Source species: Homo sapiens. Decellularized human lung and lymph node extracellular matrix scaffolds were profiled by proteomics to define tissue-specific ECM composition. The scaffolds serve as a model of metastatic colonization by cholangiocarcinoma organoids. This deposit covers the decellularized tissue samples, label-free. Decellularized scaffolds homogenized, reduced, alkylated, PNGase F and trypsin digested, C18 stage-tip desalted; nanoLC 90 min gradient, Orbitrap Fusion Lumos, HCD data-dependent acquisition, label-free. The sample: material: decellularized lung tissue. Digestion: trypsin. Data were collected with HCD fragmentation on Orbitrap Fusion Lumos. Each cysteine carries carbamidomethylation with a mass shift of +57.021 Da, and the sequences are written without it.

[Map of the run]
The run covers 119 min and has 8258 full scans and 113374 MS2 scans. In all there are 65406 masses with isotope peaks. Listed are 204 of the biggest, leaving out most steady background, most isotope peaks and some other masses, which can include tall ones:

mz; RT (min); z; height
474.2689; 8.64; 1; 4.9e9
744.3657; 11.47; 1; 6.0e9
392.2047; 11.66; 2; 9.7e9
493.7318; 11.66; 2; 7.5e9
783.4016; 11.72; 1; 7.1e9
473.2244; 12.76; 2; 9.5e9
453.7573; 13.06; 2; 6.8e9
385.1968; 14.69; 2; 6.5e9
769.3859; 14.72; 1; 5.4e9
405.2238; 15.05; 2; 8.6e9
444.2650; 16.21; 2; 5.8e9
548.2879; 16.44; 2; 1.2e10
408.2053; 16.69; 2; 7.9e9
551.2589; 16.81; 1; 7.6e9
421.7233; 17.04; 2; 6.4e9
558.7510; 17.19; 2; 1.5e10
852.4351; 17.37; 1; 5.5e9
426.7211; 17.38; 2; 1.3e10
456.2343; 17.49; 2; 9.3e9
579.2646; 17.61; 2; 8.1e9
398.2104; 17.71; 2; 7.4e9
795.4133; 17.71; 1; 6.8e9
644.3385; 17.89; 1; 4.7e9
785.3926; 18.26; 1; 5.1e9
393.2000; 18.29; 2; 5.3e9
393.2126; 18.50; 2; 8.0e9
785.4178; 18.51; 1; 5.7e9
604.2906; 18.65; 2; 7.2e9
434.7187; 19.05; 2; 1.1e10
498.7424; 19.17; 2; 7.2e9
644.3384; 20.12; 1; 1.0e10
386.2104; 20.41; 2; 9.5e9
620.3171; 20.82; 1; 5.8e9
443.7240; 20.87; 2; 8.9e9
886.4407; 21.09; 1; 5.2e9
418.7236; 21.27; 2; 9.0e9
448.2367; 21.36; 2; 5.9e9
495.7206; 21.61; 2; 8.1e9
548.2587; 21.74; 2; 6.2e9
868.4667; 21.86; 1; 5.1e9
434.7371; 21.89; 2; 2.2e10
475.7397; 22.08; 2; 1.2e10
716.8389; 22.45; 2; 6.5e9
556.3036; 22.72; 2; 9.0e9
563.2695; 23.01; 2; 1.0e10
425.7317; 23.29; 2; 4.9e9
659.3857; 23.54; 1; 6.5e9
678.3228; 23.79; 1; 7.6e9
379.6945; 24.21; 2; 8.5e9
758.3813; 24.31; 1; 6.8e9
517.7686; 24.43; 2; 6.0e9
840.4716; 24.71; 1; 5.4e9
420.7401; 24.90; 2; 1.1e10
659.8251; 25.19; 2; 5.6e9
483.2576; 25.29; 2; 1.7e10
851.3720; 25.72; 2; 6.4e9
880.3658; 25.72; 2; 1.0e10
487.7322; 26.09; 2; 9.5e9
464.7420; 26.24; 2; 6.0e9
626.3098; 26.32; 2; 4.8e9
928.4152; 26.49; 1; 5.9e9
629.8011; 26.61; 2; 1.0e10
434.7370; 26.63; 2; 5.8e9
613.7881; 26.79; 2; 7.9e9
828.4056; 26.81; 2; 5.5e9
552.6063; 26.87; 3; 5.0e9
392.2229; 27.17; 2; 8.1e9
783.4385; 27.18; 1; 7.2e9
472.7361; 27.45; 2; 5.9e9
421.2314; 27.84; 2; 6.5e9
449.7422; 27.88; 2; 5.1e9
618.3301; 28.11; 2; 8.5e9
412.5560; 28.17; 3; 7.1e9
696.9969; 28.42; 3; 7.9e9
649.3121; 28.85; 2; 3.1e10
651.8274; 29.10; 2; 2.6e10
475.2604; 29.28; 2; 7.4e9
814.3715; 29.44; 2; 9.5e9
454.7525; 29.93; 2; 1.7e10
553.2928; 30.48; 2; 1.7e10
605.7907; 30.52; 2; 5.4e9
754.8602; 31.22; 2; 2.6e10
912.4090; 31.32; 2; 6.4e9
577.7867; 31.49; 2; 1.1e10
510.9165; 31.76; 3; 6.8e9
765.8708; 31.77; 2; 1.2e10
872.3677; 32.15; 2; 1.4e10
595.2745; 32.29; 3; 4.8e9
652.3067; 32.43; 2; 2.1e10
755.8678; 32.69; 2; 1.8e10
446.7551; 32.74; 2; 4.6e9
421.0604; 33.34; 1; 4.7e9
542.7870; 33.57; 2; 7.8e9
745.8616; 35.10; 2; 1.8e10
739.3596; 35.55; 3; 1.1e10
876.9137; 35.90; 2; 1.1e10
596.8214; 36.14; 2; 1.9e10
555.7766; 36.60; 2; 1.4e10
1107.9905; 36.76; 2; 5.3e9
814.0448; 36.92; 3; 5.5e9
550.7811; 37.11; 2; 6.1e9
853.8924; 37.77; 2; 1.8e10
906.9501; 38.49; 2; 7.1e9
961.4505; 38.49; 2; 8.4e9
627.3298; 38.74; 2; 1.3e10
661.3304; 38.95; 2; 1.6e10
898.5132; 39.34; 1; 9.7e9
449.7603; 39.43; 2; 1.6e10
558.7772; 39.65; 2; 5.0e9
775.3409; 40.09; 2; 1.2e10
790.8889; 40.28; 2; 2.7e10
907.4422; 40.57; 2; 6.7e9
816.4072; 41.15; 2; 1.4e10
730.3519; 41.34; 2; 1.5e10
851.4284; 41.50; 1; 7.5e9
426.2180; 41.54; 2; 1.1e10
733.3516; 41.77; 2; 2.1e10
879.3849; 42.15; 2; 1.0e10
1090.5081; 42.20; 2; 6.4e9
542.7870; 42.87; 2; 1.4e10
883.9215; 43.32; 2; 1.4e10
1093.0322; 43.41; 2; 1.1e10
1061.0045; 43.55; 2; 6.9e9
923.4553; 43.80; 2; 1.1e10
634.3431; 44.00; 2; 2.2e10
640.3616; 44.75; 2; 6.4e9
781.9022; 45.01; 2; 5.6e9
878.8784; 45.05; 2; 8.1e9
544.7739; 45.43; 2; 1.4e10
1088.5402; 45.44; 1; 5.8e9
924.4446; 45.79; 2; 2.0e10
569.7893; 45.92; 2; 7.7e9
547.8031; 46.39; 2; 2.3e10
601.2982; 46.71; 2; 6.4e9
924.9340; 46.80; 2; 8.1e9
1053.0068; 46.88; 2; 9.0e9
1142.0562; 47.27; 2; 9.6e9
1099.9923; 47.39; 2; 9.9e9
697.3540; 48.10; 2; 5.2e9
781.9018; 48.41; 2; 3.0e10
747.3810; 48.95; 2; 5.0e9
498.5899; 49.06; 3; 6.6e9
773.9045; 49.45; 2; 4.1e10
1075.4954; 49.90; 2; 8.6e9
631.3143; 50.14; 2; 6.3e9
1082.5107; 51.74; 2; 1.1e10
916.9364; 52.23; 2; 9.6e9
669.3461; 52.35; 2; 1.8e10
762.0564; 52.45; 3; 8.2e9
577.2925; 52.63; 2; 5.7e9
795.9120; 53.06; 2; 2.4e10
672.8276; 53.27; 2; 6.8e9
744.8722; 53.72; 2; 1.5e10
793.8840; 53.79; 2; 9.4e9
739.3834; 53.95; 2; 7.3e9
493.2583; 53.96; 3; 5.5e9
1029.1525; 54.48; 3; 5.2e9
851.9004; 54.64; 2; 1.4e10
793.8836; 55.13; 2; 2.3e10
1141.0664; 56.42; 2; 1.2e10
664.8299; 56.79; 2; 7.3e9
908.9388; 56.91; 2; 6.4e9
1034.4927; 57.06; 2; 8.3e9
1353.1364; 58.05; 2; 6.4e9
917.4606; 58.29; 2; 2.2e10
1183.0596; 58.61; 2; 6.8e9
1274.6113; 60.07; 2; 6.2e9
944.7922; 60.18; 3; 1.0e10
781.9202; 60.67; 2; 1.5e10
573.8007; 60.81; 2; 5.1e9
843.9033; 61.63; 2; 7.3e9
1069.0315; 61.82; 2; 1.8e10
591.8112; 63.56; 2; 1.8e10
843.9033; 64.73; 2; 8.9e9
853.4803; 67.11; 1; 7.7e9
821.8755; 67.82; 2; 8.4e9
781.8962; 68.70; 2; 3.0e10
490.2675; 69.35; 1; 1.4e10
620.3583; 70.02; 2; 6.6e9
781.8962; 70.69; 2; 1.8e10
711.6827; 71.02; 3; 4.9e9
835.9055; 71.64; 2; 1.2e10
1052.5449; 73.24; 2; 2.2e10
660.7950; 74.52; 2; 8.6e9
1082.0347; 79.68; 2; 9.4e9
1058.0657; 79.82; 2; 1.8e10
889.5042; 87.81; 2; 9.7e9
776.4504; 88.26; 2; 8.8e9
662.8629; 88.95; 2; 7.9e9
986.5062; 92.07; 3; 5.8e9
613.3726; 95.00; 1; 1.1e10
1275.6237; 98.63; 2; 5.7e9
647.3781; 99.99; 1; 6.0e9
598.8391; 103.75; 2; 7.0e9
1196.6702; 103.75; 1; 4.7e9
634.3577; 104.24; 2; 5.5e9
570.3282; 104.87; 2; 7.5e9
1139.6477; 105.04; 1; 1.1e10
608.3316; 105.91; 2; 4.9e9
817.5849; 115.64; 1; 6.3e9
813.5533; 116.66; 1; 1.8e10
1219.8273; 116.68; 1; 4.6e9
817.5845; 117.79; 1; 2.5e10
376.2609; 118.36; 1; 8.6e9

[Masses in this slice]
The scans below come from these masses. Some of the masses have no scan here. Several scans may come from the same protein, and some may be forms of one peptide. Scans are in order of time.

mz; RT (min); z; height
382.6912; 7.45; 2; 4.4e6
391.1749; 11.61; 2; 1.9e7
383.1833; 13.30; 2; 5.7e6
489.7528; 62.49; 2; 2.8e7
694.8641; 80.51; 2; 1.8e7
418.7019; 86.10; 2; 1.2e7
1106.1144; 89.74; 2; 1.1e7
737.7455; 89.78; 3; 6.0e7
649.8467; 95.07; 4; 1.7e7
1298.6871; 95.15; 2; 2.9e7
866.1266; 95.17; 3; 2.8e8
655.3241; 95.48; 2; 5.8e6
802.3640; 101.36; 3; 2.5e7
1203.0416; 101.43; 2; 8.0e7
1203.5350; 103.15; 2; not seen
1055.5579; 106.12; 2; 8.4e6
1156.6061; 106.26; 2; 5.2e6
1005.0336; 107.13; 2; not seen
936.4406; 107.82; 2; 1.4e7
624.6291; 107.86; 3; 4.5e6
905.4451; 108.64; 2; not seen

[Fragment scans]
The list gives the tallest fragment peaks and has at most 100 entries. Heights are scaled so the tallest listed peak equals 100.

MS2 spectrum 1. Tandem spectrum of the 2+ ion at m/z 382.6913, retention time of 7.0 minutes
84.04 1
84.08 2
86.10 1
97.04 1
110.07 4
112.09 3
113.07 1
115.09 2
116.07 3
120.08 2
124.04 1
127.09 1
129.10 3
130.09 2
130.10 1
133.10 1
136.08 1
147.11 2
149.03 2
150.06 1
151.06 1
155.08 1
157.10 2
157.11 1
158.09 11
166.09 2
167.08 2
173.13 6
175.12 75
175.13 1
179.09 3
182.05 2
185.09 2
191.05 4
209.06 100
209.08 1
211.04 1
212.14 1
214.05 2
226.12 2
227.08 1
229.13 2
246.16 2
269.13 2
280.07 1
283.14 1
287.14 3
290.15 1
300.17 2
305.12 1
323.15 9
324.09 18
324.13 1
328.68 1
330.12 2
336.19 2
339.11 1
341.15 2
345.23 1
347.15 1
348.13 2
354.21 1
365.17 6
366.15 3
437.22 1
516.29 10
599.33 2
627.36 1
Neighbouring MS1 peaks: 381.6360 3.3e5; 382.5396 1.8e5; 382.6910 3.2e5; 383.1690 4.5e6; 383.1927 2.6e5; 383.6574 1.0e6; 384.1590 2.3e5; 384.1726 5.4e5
What it could be:
#1 TM[Oxidation]GNVAR - 0.95
Fragment matches:
imm R-NH3 112.09
y1-H2O+ 157.11
y1-NH3+ 158.09
y1+ 175.12
b2-CH4SO+ 185.09
y2-NH3+ 229.13
y2+ 246.16
y3+ 345.23
y5+ 516.29
y6-CH4SO+ 599.33

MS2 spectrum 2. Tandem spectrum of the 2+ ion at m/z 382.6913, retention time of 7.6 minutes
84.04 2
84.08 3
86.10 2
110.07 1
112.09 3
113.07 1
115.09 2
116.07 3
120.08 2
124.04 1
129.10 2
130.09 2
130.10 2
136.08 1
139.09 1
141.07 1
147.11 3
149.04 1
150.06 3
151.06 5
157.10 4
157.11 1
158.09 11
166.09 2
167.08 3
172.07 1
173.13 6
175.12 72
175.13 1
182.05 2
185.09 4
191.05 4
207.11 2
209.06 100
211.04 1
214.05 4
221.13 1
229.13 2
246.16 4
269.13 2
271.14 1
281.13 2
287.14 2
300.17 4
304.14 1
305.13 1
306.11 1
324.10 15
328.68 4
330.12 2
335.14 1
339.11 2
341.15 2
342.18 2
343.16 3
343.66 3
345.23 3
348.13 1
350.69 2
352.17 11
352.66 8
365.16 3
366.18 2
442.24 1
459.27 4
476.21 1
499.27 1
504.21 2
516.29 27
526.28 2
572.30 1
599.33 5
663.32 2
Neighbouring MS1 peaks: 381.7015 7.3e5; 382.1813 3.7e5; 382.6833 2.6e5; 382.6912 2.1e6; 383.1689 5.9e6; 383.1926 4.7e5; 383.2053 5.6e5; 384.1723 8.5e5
The same precursor as scan 1. Recurring here: that scan's y1+, y2+, y3+ and y5+.
What it could be:
#1 TM[Oxidation]GNVAR - 0.99
Fragment matches:
imm R-NH3 112.09
y1-H2O+ 157.11
y1-NH3+ 158.09
y1+ 175.12
b2-CH4SO+ 185.09
y2-NH3+ 229.13
y2+ 246.16
GNV internal 271.14
y3+ 345.23
p-CH4SO++ 350.69
y4-NH3+ 442.24
y4+ 459.27
y5-NH3+ 499.27
y5+ 516.29
y6-CH4SO+ 599.33
y6+ 663.32

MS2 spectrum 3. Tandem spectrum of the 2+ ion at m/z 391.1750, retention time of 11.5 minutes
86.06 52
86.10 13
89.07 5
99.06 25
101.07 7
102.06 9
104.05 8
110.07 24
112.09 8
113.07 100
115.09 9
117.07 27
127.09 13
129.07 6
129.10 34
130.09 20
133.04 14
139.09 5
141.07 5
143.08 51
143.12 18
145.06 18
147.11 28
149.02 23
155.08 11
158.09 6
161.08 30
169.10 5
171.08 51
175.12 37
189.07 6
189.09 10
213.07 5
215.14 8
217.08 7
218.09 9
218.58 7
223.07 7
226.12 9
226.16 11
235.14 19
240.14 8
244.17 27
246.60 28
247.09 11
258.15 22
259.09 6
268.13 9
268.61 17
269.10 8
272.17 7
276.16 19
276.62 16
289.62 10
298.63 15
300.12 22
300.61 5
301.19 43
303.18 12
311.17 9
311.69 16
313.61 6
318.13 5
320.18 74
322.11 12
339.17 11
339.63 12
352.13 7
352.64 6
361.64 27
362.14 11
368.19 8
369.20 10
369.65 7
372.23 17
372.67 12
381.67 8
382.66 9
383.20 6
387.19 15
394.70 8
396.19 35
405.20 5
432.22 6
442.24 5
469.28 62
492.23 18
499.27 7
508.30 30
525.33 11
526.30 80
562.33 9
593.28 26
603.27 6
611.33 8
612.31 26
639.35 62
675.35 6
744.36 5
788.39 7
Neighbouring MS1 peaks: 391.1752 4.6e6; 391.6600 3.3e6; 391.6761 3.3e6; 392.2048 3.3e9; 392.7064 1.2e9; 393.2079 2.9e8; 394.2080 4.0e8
What it could be:
#1 GMTSEEK - 0.90
Fragment matches:
imm E 102.06
imm M 104.05
y1-H2O+ 129.10
y1-NH3+ 130.09
y1+ 147.11
a2+ 161.08
b2+ 189.07
y2-H2O+ 258.15
y2+ 276.16
y3-H2O+ 387.19
y3+ 405.20
y4+ 492.23
y5+ 593.28

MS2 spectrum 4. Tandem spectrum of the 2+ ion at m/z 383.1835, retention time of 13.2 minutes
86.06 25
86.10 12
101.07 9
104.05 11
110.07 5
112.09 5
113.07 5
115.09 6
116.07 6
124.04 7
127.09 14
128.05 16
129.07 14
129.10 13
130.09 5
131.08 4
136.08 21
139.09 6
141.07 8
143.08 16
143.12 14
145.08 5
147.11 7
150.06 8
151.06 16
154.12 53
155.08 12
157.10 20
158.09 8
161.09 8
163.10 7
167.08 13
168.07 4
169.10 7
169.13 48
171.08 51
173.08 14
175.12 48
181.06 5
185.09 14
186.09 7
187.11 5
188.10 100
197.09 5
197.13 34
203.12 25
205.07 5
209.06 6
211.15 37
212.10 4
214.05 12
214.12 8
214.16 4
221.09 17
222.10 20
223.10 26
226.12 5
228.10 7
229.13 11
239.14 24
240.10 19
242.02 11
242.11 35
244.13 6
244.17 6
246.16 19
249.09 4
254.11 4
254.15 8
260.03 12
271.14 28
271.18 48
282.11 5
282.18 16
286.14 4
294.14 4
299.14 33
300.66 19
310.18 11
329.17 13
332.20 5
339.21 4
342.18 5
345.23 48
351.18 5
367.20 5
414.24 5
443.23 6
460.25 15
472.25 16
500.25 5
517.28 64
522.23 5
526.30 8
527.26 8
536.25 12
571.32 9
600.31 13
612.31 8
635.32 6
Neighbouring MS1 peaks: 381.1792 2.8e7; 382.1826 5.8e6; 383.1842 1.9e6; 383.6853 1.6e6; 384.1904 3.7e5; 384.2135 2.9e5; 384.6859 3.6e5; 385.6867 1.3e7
Relative to scan 1, this peptide measures about 0.98 Da heavier. Recurring here: scan 1's y1+, y2+ and y3+. Moved by the same mass: that scan's y5+ to 517.28.
What it could be:
#1 TM[Oxidation]GN[Deamidated]VAR - 0.99
Fragment matches:
imm M 104.05
imm R-NH3 112.09
y1-NH3+ 158.09
y1+ 175.12
b2-CH4SO+ 185.09
y2-NH3+ 229.13
b3-CH4SO+ 242.11
y2+ 246.16
b2+ 249.09
y3+ 345.23
p-CH4SO++ 351.18
y4-NH3+ 443.23
y4+ 460.25
y5-NH3+ 500.25
y5+ 517.28
y6-CH4SO+ 600.31

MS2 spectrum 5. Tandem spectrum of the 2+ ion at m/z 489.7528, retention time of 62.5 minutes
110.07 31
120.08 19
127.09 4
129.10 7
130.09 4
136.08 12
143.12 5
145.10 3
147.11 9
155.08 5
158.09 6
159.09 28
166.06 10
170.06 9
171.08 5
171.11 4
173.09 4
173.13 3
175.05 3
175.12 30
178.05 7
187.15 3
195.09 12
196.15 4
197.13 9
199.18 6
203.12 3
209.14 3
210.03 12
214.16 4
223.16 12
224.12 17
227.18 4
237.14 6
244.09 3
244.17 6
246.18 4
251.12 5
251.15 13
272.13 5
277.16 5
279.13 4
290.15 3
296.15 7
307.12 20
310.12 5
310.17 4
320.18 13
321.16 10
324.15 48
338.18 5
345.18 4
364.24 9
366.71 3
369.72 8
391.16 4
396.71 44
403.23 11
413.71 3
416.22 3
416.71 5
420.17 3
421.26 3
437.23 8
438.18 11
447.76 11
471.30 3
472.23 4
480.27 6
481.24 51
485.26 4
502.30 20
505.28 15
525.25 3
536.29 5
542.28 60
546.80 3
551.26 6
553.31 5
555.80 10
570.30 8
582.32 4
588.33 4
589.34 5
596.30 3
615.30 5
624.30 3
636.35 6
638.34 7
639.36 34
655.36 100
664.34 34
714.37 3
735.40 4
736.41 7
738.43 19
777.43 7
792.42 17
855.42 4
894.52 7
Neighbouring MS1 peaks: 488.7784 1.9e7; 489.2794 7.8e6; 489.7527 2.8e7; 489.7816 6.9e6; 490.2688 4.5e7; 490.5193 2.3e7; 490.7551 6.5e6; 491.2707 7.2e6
What it could be:
#1 WHLGFYR - 0.99
Fragment matches:
imm H 110.07
imm F 120.08
imm Y 136.08
LG-CO internal 143.12
y1-NH3+ 158.09
imm W 159.09
LG internal 171.11
y1+ 175.12
HL-CO internal 223.16
HL internal 251.15
a2+ 296.15
y2-NH3+ 321.16
b2+ 324.15
y2+ 338.18
y6++ 396.71
b3+ 437.23
p-NH3++ 481.24
y3+ 485.26
y4-NH3+ 525.25
y4+ 542.28
y5+ 655.36
y6+ 792.42

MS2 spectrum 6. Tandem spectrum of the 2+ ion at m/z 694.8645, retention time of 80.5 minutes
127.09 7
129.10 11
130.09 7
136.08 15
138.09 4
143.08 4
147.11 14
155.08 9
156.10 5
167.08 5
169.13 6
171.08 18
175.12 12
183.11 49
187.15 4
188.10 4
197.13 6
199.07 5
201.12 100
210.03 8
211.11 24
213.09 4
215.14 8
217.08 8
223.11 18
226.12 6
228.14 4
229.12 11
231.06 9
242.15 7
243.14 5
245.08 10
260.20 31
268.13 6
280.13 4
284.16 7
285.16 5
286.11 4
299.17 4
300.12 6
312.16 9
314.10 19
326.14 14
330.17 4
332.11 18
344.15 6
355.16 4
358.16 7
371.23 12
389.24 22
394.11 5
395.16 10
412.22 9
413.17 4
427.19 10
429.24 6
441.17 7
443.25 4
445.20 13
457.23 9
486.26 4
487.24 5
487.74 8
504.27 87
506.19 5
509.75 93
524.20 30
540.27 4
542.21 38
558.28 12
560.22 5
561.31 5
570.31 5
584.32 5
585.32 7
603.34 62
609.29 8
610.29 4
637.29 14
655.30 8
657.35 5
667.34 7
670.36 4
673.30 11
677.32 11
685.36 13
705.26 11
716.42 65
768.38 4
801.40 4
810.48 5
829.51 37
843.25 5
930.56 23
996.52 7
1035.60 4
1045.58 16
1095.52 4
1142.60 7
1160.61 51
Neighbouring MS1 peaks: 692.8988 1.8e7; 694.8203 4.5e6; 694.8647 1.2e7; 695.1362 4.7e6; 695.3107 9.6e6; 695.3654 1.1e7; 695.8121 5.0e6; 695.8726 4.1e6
What it could be:
#1 EVN[Deamidated]DTLLVN[Deamidated]ELK - 0.99
Fragment matches:
y1-H2O+ 129.10
y1-NH3+ 130.09
y1+ 147.11
TL-CO internal 187.15
TL-H2O internal 197.13
DT-H2O internal 199.07
a2+ 201.12
b2-H2O+ 211.11
TL internal 215.14
DT internal 217.08
b2+ 229.12
N[Deamidated]D internal 231.06
EL internal 243.14
N[Deamidated]E internal 245.08
y2+ 260.20
DTL-H2O internal 312.16
N[Deamidated]DT-H2O internal 314.10
b3-H2O+ 326.14
DTL internal 330.17
N[Deamidated]DT internal 332.11
b3+ 344.15
N[Deamidated]EL internal 358.16
y3-H2O+ 371.23
y3+ 389.24
b4-H2O+ 441.17
DTLL internal 443.25
N[Deamidated]DTL internal 445.20
LVN[Deamidated]E internal 457.23
y4-H2O+ 486.26
y4-NH3+ 487.24
y4+ 504.27
b5-H2O+ 542.21
b5+ 560.22
y5-H2O+ 585.32
y5+ 603.34
b6-H2O+ 655.30
b6+ 673.30
y6+ 716.42
b7-H2O+ 768.38
y7+ 829.51
y8+ 930.56
y9+ 1045.58
y10-H2O+ 1142.60
y10+ 1160.61

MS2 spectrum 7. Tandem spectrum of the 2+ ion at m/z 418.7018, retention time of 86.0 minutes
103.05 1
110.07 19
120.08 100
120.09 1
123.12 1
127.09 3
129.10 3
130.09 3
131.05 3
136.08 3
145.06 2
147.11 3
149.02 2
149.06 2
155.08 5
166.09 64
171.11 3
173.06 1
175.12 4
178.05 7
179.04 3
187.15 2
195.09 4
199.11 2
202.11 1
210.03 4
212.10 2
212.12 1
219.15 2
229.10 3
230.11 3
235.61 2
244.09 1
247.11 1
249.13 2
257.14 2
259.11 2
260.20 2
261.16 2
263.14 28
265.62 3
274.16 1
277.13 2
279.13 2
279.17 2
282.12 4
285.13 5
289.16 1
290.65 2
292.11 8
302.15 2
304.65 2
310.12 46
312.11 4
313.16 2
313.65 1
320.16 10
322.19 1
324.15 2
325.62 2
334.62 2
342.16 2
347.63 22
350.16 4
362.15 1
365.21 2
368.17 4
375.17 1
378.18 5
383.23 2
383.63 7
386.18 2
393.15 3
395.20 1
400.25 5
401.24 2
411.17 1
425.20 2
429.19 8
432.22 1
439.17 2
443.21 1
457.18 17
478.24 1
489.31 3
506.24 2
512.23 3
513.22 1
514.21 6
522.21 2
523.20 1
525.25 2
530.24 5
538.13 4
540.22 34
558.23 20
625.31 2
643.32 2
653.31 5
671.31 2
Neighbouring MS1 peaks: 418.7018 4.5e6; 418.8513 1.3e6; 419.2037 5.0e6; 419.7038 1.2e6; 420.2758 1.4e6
What it could be:
#1 DGHFTLF - 0.95
Fragment matches:
imm H 110.07
imm F 120.08
a2+ 145.06
y1+ 166.09
b2+ 173.06
GH internal 195.09
FT internal 249.13
HF-CO internal 257.14
y2-H2O+ 261.16
y2+ 279.17
a3+ 282.12
HF internal 285.13
b3-H2O+ 292.11
b3+ 310.12
GHF internal 342.16
HFT-H2O internal 368.17
HFT internal 386.18
a4+ 429.19
b4-H2O+ 439.17
GHFT internal 443.21
b4+ 457.18
a5+ 530.24
b5-H2O+ 540.22
b5+ 558.23
a6+ 643.32
b6-H2O+ 653.31
b6+ 671.31

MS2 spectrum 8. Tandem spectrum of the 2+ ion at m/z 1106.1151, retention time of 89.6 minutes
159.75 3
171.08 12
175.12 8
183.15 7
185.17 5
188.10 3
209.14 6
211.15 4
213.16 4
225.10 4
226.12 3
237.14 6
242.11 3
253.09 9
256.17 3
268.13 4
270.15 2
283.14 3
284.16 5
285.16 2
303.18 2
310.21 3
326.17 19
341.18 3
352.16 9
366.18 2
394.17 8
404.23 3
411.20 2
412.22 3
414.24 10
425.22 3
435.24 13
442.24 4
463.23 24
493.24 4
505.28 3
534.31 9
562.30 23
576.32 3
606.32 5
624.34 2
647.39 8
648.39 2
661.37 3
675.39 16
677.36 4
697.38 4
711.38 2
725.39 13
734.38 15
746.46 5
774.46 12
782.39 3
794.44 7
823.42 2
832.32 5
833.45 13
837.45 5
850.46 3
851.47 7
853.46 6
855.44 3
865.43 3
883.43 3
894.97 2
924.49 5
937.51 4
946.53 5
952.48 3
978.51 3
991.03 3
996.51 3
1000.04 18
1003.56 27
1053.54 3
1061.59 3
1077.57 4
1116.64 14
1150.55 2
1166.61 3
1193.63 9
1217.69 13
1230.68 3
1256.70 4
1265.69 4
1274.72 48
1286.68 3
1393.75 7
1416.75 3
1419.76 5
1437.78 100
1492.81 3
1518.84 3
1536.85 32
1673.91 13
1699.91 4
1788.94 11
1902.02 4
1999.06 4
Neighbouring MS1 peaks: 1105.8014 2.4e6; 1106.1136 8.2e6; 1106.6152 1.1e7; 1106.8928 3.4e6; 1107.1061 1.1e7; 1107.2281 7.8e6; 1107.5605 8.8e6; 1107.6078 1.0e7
What it could be:
#1 VLPIDHVYGTLGIVGATTTQR - 0.99
Fragment matches:
y1+ 175.12
LP-CO internal 183.15
a2+ 185.17
HV-CO internal 209.14
LP internal 211.15
b2+ 213.16
DH-CO internal 225.10
HV internal 237.14
DH internal 253.09
y2+ 303.18
b3+ 310.21
PID internal 326.17
DHV internal 352.16
IDH internal 366.18
y3+ 404.23
PIDH internal 463.23
y4+ 505.28
PIDHV internal 562.30
y5+ 606.32
a6+ 647.39
b6+ 675.39
y6+ 677.36
y7+ 734.38
a7+ 746.46
b7+ 774.46
y8+ 833.45
y16++ 837.45
y17++ 894.97
b8+ 937.51
y9+ 946.53
y19-H2O++ 991.03
y19++ 1000.04
y10+ 1003.56
b10-H2O+ 1077.57
y11+ 1116.64
y12+ 1217.69
y13-H2O+ 1256.70
b12+ 1265.69
y13+ 1274.72
y14-H2O+ 1419.76
y14+ 1437.78
y15-H2O+ 1518.84
y15+ 1536.85
y16+ 1673.91
y17+ 1788.94
y18+ 1902.02
y19+ 1999.06

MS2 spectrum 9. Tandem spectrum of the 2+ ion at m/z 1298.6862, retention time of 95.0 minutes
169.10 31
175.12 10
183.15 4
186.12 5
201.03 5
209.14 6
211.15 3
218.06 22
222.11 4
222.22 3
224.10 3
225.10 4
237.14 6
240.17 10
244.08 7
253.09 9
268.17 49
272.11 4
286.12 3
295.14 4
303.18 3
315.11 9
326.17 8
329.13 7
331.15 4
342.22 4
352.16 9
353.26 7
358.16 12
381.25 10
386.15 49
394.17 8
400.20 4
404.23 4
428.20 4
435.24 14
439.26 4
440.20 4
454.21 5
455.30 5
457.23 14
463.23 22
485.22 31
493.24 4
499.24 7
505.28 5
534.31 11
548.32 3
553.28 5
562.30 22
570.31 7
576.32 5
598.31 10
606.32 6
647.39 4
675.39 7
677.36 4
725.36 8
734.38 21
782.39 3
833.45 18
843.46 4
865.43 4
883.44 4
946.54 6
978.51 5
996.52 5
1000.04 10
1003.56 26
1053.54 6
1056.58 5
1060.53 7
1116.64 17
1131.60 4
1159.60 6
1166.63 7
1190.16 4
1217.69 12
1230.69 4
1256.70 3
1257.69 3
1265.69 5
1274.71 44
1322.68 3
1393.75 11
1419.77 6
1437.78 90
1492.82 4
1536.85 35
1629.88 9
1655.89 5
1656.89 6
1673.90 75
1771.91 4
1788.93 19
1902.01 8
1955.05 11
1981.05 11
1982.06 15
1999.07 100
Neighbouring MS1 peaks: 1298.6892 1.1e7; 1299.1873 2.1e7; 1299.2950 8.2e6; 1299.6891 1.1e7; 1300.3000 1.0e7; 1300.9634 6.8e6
Relative to scan 8, the neutral mass is about 385.14 Da heavier. Recurring here: scan 8's y13+, y14+, y15+, y16+, y17+, y18+, y19+ and y19++. Moved by the same mass: scan 8's b2+ to 598.31 (b6+ here), b6+ to 1060.53 (b10+ here), b7+ to 1159.60 (b11+ here).
What it could be:
#1 GCPAVLPIDHVYGTLGIVGATTTQR - 0.99
Fragment matches:
PA internal 169.10
y1+ 175.12
LP-CO internal 183.15
HV-CO internal 209.14
LP internal 211.15
b2+ 218.06
DH-CO internal 225.10
HV internal 237.14
DH internal 253.09
PAV internal 268.17
y2+ 303.18
b3+ 315.11
PID internal 326.17
CPA internal 329.13
DHV internal 352.16
a4+ 358.16
PAVL internal 381.25
b4+ 386.15
HVY internal 400.20
y3+ 404.23
CPAV internal 428.20
LPID internal 439.26
a5+ 457.23
PIDH internal 463.23
b5+ 485.22
y4+ 505.28
PIDHV internal 562.30
a6+ 570.31
b6+ 598.31
y5+ 606.32
y6+ 677.36
PIDHVY internal 725.36
y7+ 734.38
y8+ 833.45
y9+ 946.54
y19++ 1000.04
y10+ 1003.56
y20++ 1056.58
b10+ 1060.53
y11+ 1116.64
a11+ 1131.60
b11+ 1159.60
y23++ 1190.16
y12+ 1217.69
y13-H2O+ 1256.70
y13-NH3+ 1257.69
y13+ 1274.71
y14-H2O+ 1419.77
y14+ 1437.78
y15+ 1536.85
y16-H2O+ 1655.89
y16-NH3+ 1656.89
y16+ 1673.90
y17-NH3+ 1771.91
y17+ 1788.93
y18+ 1902.01
y19-H2O+ 1981.05
y19-NH3+ 1982.06
y19+ 1999.07

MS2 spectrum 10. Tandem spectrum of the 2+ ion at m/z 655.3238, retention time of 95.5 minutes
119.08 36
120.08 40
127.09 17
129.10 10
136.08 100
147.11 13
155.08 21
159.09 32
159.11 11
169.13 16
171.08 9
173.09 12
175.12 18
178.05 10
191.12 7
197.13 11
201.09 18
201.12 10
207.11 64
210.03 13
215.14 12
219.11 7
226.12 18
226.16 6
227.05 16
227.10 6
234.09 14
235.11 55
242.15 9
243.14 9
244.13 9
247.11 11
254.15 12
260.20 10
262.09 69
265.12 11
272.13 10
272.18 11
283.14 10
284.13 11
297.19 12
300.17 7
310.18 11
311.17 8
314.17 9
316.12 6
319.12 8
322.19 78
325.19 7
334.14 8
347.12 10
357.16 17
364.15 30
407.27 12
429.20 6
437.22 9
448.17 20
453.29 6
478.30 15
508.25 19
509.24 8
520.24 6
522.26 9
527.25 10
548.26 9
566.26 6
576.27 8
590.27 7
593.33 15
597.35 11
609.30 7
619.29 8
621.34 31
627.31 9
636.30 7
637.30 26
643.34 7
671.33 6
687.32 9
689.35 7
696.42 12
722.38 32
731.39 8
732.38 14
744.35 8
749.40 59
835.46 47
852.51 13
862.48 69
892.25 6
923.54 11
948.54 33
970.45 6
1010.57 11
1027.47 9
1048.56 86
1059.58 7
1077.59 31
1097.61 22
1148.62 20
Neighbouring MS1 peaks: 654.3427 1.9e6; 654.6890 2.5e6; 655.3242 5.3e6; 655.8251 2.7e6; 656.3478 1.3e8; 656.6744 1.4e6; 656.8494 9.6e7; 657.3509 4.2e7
What it could be:
#1 TCWLQLADFR - 0.99
Fragment matches:
imm F 120.08
imm W 159.09
y1+ 175.12
a2+ 234.09
b2+ 262.09
y5++ 311.17
y2+ 322.19
ADF internal 334.14
y3+ 437.22
b3+ 448.17
y4+ 508.25
y5+ 621.34
y6-H2O+ 731.39
y6-NH3+ 732.38
y6+ 749.40
y7+ 862.48
b8-H2O+ 970.45
y8+ 1048.56
Probable second peptide in the scan: EAAFVYAISSAGVVHAITR (3+, m/z 654.69): b2+ 201.09, b3+ 272.13, y5+ 597.35, y6+ 696.42, y8+ 852.51, y9+ 923.54, y10+ 1010.57, y11+ 1097.61

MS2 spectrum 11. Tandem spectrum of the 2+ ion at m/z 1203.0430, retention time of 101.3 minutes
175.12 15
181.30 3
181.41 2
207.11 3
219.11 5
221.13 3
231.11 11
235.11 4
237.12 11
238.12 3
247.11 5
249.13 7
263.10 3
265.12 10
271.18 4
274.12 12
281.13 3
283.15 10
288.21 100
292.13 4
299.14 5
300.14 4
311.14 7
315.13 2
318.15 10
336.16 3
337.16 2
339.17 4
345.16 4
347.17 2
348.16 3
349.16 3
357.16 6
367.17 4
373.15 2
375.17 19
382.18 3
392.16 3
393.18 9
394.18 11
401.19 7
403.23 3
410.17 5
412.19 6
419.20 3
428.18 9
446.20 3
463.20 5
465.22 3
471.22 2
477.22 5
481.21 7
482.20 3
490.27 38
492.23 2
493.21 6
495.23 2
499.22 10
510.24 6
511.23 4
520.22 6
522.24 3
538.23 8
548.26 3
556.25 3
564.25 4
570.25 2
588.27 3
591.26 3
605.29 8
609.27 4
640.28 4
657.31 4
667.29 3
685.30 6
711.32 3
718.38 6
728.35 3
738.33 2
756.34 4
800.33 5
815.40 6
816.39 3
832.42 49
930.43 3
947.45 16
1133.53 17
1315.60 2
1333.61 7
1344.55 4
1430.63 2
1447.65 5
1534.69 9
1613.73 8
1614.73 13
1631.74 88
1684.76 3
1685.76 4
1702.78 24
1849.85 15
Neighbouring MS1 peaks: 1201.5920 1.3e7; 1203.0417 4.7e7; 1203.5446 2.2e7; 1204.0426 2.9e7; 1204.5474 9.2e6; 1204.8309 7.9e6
What it could be:
#1 GSFTYFAPSNEAWDNLDSDIR - 0.99
Fragment matches:
y1+ 175.12
SF-CO internal 207.11
FA internal 219.11
FT-CO internal 221.13
FT-H2O internal 231.11
SF internal 235.11
TY-CO internal 237.12
TY-H2O internal 247.11
FT internal 249.13
TY internal 265.12
y2-NH3+ 271.18
b3-H2O+ 274.12
PSN-H2O internal 281.13
YF-CO internal 283.15
y2+ 288.21
b3+ 292.13
PSN internal 299.14
YF internal 311.14
NEA internal 315.13
SFT-H2O internal 318.15
SFT internal 336.16
AWD internal 373.15
b4-H2O+ 375.17
YFA internal 382.18
b4+ 393.18
FTY-H2O internal 394.18
y3+ 403.23
FTY internal 412.19
PSNE internal 428.18
y4+ 490.27
SFTY internal 499.22
b5-H2O+ 538.23
b5+ 556.25
y5-NH3+ 588.27
y5+ 605.29
b6-H2O+ 685.30
y6+ 718.38
b7-H2O+ 756.34
y7-NH3+ 815.40
y7+ 832.42
y8-NH3+ 930.43
y8+ 947.45
y9+ 1133.53
y11-H2O+ 1315.60
y11+ 1333.61
y12-NH3+ 1430.63
y12+ 1447.65
y13+ 1534.69
y14-H2O+ 1613.73
y14-NH3+ 1614.73
y14+ 1631.74
y15-H2O+ 1684.76
y15-NH3+ 1685.76
y15+ 1702.78
y16+ 1849.85

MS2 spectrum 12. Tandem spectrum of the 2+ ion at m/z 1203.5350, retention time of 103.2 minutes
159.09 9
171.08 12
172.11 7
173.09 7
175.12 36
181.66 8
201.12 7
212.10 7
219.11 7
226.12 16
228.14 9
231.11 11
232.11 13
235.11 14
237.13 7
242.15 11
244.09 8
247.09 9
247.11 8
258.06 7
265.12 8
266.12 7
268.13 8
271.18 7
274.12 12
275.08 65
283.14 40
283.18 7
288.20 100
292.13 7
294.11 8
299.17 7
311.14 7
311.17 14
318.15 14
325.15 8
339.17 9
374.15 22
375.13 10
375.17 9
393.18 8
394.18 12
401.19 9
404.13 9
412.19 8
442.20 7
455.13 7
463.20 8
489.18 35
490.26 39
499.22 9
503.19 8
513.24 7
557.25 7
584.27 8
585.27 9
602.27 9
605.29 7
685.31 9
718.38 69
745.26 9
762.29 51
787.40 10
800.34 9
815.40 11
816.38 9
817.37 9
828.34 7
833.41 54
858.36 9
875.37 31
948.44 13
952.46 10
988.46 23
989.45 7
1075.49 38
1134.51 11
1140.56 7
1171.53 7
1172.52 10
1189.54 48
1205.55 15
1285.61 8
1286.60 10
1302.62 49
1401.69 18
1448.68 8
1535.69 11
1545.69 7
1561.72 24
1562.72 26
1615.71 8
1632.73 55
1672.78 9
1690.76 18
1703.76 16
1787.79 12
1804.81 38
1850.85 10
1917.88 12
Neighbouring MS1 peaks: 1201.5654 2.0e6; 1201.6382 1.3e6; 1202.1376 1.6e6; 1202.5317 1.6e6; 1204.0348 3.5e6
Against scan 11, the neutral mass is about 0.98 Da heavier. The peaks in common include scan 11's b3+, b4+, y1+, y2+, y4+, y5+ and y6+. Shifted by that mass: scan 11's y7+ to 833.41, y8+ to 948.44, y9+ to 1134.51, y13+ to 1535.69, y14+ to 1632.73.
What it could be:
#1 GSFTYFAPSNEAWDN[Deamidated]LDSDIR - 0.99
Fragment matches:
imm W 159.09
y1+ 175.12
y2-NH3+ 271.18
b3-H2O+ 274.12
y2+ 288.20
b3+ 292.13
b4-H2O+ 375.17
b4+ 393.18
FTY-H2O internal 394.18
FTY internal 412.19
y4+ 490.26
SFTY internal 499.22
y5+ 605.29
b6-H2O+ 685.31
y6+ 718.38
y7-H2O+ 815.40
y7-NH3+ 816.38
y7+ 833.41
y8+ 948.44
y9+ 1134.51
y10+ 1205.55
y13+ 1535.69
y14-NH3+ 1615.71
y14+ 1632.73
y15+ 1703.76
y16+ 1850.85

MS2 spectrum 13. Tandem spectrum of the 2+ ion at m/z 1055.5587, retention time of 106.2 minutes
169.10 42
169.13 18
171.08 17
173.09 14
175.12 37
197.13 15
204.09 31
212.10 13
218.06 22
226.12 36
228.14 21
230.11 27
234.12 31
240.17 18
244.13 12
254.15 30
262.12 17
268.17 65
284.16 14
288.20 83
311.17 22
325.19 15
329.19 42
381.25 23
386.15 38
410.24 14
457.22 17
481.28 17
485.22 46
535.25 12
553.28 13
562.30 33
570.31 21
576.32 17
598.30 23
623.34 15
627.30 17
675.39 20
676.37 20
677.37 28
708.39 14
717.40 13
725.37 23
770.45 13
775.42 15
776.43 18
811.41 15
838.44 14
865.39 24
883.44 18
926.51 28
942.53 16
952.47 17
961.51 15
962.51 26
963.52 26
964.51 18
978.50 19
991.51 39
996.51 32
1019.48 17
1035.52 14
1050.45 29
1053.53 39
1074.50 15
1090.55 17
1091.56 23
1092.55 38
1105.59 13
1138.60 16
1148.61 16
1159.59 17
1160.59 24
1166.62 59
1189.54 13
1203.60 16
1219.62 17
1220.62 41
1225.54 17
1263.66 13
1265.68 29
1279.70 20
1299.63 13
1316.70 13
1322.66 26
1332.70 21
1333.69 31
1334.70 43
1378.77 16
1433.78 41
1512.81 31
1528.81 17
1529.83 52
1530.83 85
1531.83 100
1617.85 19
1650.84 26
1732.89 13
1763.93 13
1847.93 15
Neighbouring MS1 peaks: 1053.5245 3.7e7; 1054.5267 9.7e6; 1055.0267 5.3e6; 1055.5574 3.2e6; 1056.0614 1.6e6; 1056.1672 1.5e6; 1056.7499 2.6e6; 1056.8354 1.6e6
Compared with scan 9, the neutral mass is about 486.26 Da lighter. Recurring here: that scan's b2+, b4+, b5+, b6+ and b11+. Moved by the same mass: that scan's y19+ to 1512.81 (y15+ here).
What it could be:
#1 GCPAVLPIDHVYGTLGIVGAT - 0.90
Fragment matches:
y2-H2O+ 173.09
b2+ 218.06
y3-H2O+ 230.11
y4-H2O+ 329.19
b4+ 386.15
a5+ 457.22
b5+ 485.22
a6+ 570.31
b6+ 598.30
y14++ 708.39
y9-H2O+ 770.45
b11+ 1159.59
b11+ M+1 1160.59
b12+ 1322.66
y15+ 1512.81
b16+ 1650.84
b17+ 1763.93

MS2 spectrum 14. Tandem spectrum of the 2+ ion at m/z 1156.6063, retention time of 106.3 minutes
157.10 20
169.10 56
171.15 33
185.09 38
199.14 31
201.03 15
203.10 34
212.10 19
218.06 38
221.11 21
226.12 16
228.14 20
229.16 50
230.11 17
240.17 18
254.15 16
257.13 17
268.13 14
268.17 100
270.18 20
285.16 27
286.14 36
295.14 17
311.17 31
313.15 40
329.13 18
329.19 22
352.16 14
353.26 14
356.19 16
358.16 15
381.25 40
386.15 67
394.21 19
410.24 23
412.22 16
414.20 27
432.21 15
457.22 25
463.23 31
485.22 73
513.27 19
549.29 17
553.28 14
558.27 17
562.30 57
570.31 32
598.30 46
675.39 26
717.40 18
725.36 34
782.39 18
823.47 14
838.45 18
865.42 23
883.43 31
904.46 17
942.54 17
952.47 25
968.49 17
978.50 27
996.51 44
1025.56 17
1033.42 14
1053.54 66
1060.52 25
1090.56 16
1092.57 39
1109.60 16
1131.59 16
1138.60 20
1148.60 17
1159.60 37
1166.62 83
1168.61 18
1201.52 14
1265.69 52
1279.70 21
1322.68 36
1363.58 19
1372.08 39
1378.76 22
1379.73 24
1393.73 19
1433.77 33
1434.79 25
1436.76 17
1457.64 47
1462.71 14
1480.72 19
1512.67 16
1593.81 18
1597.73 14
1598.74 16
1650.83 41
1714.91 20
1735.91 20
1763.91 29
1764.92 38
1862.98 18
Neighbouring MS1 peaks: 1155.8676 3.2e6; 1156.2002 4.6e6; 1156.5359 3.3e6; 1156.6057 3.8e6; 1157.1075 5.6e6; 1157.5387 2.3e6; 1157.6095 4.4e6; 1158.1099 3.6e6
Against scan 13, the neutral mass is about 202.10 Da heavier. Shared peaks include scan 13's b2+, b4+, b5+, b6+, b11+, b12+, b16+ and b17+. Moved by the same mass: that scan's y15+ to 1714.91 (y17+ here).
What it could be:
#1 GCPAVLPIDHVYGTLGIVGATTT - 0.99
Fragment matches:
y2-H2O+ 203.10
GAT-H2O internal 212.10
b2+ 218.06
y2+ 221.11
VGA internal 228.14
GAT internal 230.11
PAV internal 268.17
GIV internal 270.18
CPA internal 329.13
DHV internal 352.16
a4+ 358.16
PAVL internal 381.25
b4+ 386.15
y5-H2O+ 432.21
a5+ 457.22
PIDH internal 463.23
b5+ 485.22
y6+ 549.29
PIDHV internal 562.30
a6+ 570.31
b6+ 598.30
PIDHVY internal 725.36
b10+ 1060.52
b11+ 1159.60
b12+ 1322.68
b14-H2O+ 1462.71
b14+ 1480.72
b15+ 1593.81
b16+ 1650.83
y17+ 1714.91
b17+ 1763.91
b17+ M+1 1764.92
b18+ 1862.98

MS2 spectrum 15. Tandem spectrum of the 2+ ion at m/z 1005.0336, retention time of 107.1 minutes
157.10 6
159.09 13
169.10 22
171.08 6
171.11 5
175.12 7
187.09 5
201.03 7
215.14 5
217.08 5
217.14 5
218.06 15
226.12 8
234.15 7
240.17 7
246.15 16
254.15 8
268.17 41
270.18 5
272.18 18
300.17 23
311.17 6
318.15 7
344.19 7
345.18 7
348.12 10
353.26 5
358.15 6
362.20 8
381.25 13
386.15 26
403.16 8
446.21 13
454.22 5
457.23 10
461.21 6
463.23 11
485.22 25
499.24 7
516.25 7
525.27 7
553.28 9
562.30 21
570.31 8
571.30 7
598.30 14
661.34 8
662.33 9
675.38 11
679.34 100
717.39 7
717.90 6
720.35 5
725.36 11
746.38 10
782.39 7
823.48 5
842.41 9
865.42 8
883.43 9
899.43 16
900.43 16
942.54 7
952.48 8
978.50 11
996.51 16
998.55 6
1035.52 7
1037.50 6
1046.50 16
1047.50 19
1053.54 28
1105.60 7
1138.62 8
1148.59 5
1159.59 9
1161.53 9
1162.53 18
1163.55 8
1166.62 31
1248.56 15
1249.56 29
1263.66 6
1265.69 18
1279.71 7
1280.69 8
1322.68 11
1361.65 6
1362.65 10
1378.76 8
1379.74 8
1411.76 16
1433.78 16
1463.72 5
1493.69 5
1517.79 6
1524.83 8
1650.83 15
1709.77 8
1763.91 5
Compared with scan 13, the neutral mass is about 101.05 Da lighter. Recurring here: scan 13's b2+, b4+, b5+, b6+, b11+, b12+, b16+ and b17+. Moved by the same mass: scan 13's y15+ to 1411.76 (y14+ here).
What it could be:
#1 GCPAVLPIDHVYGTLGIVGA - 0.90
Fragment matches:
b2+ 218.06
y3+ 246.15
a4+ 358.15
b4+ 386.15
a5+ 457.23
b5+ 485.22
a6+ 570.31
b11-H2O++ 571.30
b6+ 598.30
p-NH3++ 996.51
b11+ 1159.59
b12+ 1322.68
y14+ 1411.76
y15+ 1524.83
b16+ 1650.83
b17+ 1763.91

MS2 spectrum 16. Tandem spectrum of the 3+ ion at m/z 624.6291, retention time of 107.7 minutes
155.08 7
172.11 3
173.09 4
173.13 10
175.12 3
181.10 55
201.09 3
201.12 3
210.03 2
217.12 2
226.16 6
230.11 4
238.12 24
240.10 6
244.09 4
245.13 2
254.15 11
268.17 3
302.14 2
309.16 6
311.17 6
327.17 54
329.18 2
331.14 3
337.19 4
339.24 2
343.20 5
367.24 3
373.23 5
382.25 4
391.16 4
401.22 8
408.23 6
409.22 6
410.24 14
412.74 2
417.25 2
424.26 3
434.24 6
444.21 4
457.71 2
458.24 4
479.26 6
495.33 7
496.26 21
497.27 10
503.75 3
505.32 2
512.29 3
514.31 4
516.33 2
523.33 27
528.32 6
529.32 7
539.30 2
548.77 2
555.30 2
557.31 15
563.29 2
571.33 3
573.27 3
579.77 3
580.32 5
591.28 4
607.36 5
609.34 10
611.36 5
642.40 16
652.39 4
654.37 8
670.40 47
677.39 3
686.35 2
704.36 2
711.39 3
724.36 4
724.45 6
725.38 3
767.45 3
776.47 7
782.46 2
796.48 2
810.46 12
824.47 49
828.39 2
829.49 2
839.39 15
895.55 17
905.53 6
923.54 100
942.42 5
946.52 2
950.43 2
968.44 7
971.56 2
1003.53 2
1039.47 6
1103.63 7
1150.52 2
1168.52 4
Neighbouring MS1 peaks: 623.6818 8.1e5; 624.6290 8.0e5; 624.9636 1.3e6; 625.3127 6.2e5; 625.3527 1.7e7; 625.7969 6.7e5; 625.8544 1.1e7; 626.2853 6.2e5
What it could be:
#1 SIQDFIEAEDDLSSFR - 0.90
Fragment matches:
a2+ 173.13
y1+ 175.12
b2+ 201.12
b3-H2O+ 311.17
b3+ 329.18
y3+ 409.22
b4+ 444.21
y4+ 496.26
a5+ 563.29
b5-H2O+ 573.27
b5+ 591.28
y5+ 609.34
b6-H2O+ 686.35
y7+ 839.39
y8-H2O+ 950.43
y8+ 968.44
y9+ 1039.47
y10-H2O+ 1150.52
y10+ 1168.52

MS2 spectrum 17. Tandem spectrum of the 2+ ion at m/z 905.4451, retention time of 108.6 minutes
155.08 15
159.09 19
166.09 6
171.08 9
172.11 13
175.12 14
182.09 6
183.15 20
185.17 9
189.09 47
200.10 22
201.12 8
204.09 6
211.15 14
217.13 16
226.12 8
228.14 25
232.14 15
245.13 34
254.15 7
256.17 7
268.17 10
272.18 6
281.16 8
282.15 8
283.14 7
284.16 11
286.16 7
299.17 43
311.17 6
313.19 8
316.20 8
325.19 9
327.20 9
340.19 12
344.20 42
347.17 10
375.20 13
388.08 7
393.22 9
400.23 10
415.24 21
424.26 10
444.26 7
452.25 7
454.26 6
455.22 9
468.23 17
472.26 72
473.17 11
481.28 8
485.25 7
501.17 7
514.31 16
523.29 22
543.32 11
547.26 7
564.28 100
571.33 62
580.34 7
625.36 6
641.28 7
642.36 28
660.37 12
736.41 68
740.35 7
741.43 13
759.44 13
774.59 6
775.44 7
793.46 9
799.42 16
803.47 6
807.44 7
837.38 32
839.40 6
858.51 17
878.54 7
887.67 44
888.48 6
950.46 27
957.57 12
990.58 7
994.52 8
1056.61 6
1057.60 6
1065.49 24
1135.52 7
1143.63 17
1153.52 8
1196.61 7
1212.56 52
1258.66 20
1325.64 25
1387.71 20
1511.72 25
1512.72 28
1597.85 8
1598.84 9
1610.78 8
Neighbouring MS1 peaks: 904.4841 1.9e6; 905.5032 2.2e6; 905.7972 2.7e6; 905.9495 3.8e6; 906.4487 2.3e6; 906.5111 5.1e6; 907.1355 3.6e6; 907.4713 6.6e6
What it could be:
#1 QAVWLFN[Deamidated]ISADPYER - 0.99
Fragment matches:
imm W 159.09
a2+ 172.11
y1+ 175.12
b2-H2O+ 182.09
b2+ 200.10
b3-H2O+ 281.16
b3-NH3+ 282.15
y2-H2O+ 286.16
b3+ 299.17
b4-NH3+ 468.23
b4+ 485.25
y4-NH3+ 547.26
y4+ 564.28
y7+ 837.38
y8+ 950.46
y9+ 1065.49
y10+ 1212.56
y11+ 1325.64
y12+ 1511.72
y12+ M+1 1512.72
y13+ 1610.78

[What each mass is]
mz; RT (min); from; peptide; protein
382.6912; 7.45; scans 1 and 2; TM[Oxidation]GNVAR; ARSI
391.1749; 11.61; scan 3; GMTSEEK; POSTN
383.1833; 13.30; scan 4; TM[Oxidation]GN[Deamidated]VAR; ARSI
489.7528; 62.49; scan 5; WHLGFYR; ARSI (or a close relative)
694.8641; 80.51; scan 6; EVN[Deamidated]DTLLVN[Deamidated]ELK; POSTN
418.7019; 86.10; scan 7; DGHFTLF; POSTN
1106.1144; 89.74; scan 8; VLPIDHVYGTLGIVGATTTQR; POSTN
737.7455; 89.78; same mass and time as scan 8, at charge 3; VLPIDHVYGTLGIVGATTTQR; POSTN
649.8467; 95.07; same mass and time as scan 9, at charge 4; GCPAVLPIDHVYGTLGIVGATTTQR; POSTN
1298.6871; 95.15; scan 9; GCPAVLPIDHVYGTLGIVGATTTQR; POSTN
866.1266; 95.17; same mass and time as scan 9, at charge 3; GCPAVLPIDHVYGTLGIVGATTTQR; POSTN
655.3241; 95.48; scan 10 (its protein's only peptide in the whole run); TCWLQLADFR; WNT5A (rests on one peptide)
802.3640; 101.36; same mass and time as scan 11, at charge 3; GSFTYFAPSNEAWDNLDSDIR; POSTN
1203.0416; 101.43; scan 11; GSFTYFAPSNEAWDNLDSDIR; POSTN
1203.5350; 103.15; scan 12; GSFTYFAPSNEAWDN[Deamidated]LDSDIR; POSTN
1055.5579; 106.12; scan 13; GCPAVLPIDHVYGTLGIVGAT; POSTN
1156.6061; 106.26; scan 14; GCPAVLPIDHVYGTLGIVGATTT; POSTN
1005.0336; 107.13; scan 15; GCPAVLPIDHVYGTLGIVGA; POSTN
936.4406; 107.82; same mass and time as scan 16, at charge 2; SIQDFIEAEDDLSSFR; POSTN
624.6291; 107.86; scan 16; SIQDFIEAEDDLSSFR; POSTN
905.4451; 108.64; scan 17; QAVWLFN[Deamidated]ISADPYER; ARSI

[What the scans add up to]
- Scans 1, 2, 4, 5 and 17: 3 peptides of Arylsulfatase I (ARSI, Q5FYB1). These scans cover residues 148-154, 254-260 and 460-474 of its 569 residues. 1 of the peptides could also come from a close relative.
- Scans 3, 6, 7, 8, 9, 11, 12, 13, 14, 15 and 16: 10 peptides of Periostin (POSTN, Q15063). These scans cover residues 91-115, 130-150, 236-251, 266-272, 543-549 and 597-608 of its 836 residues.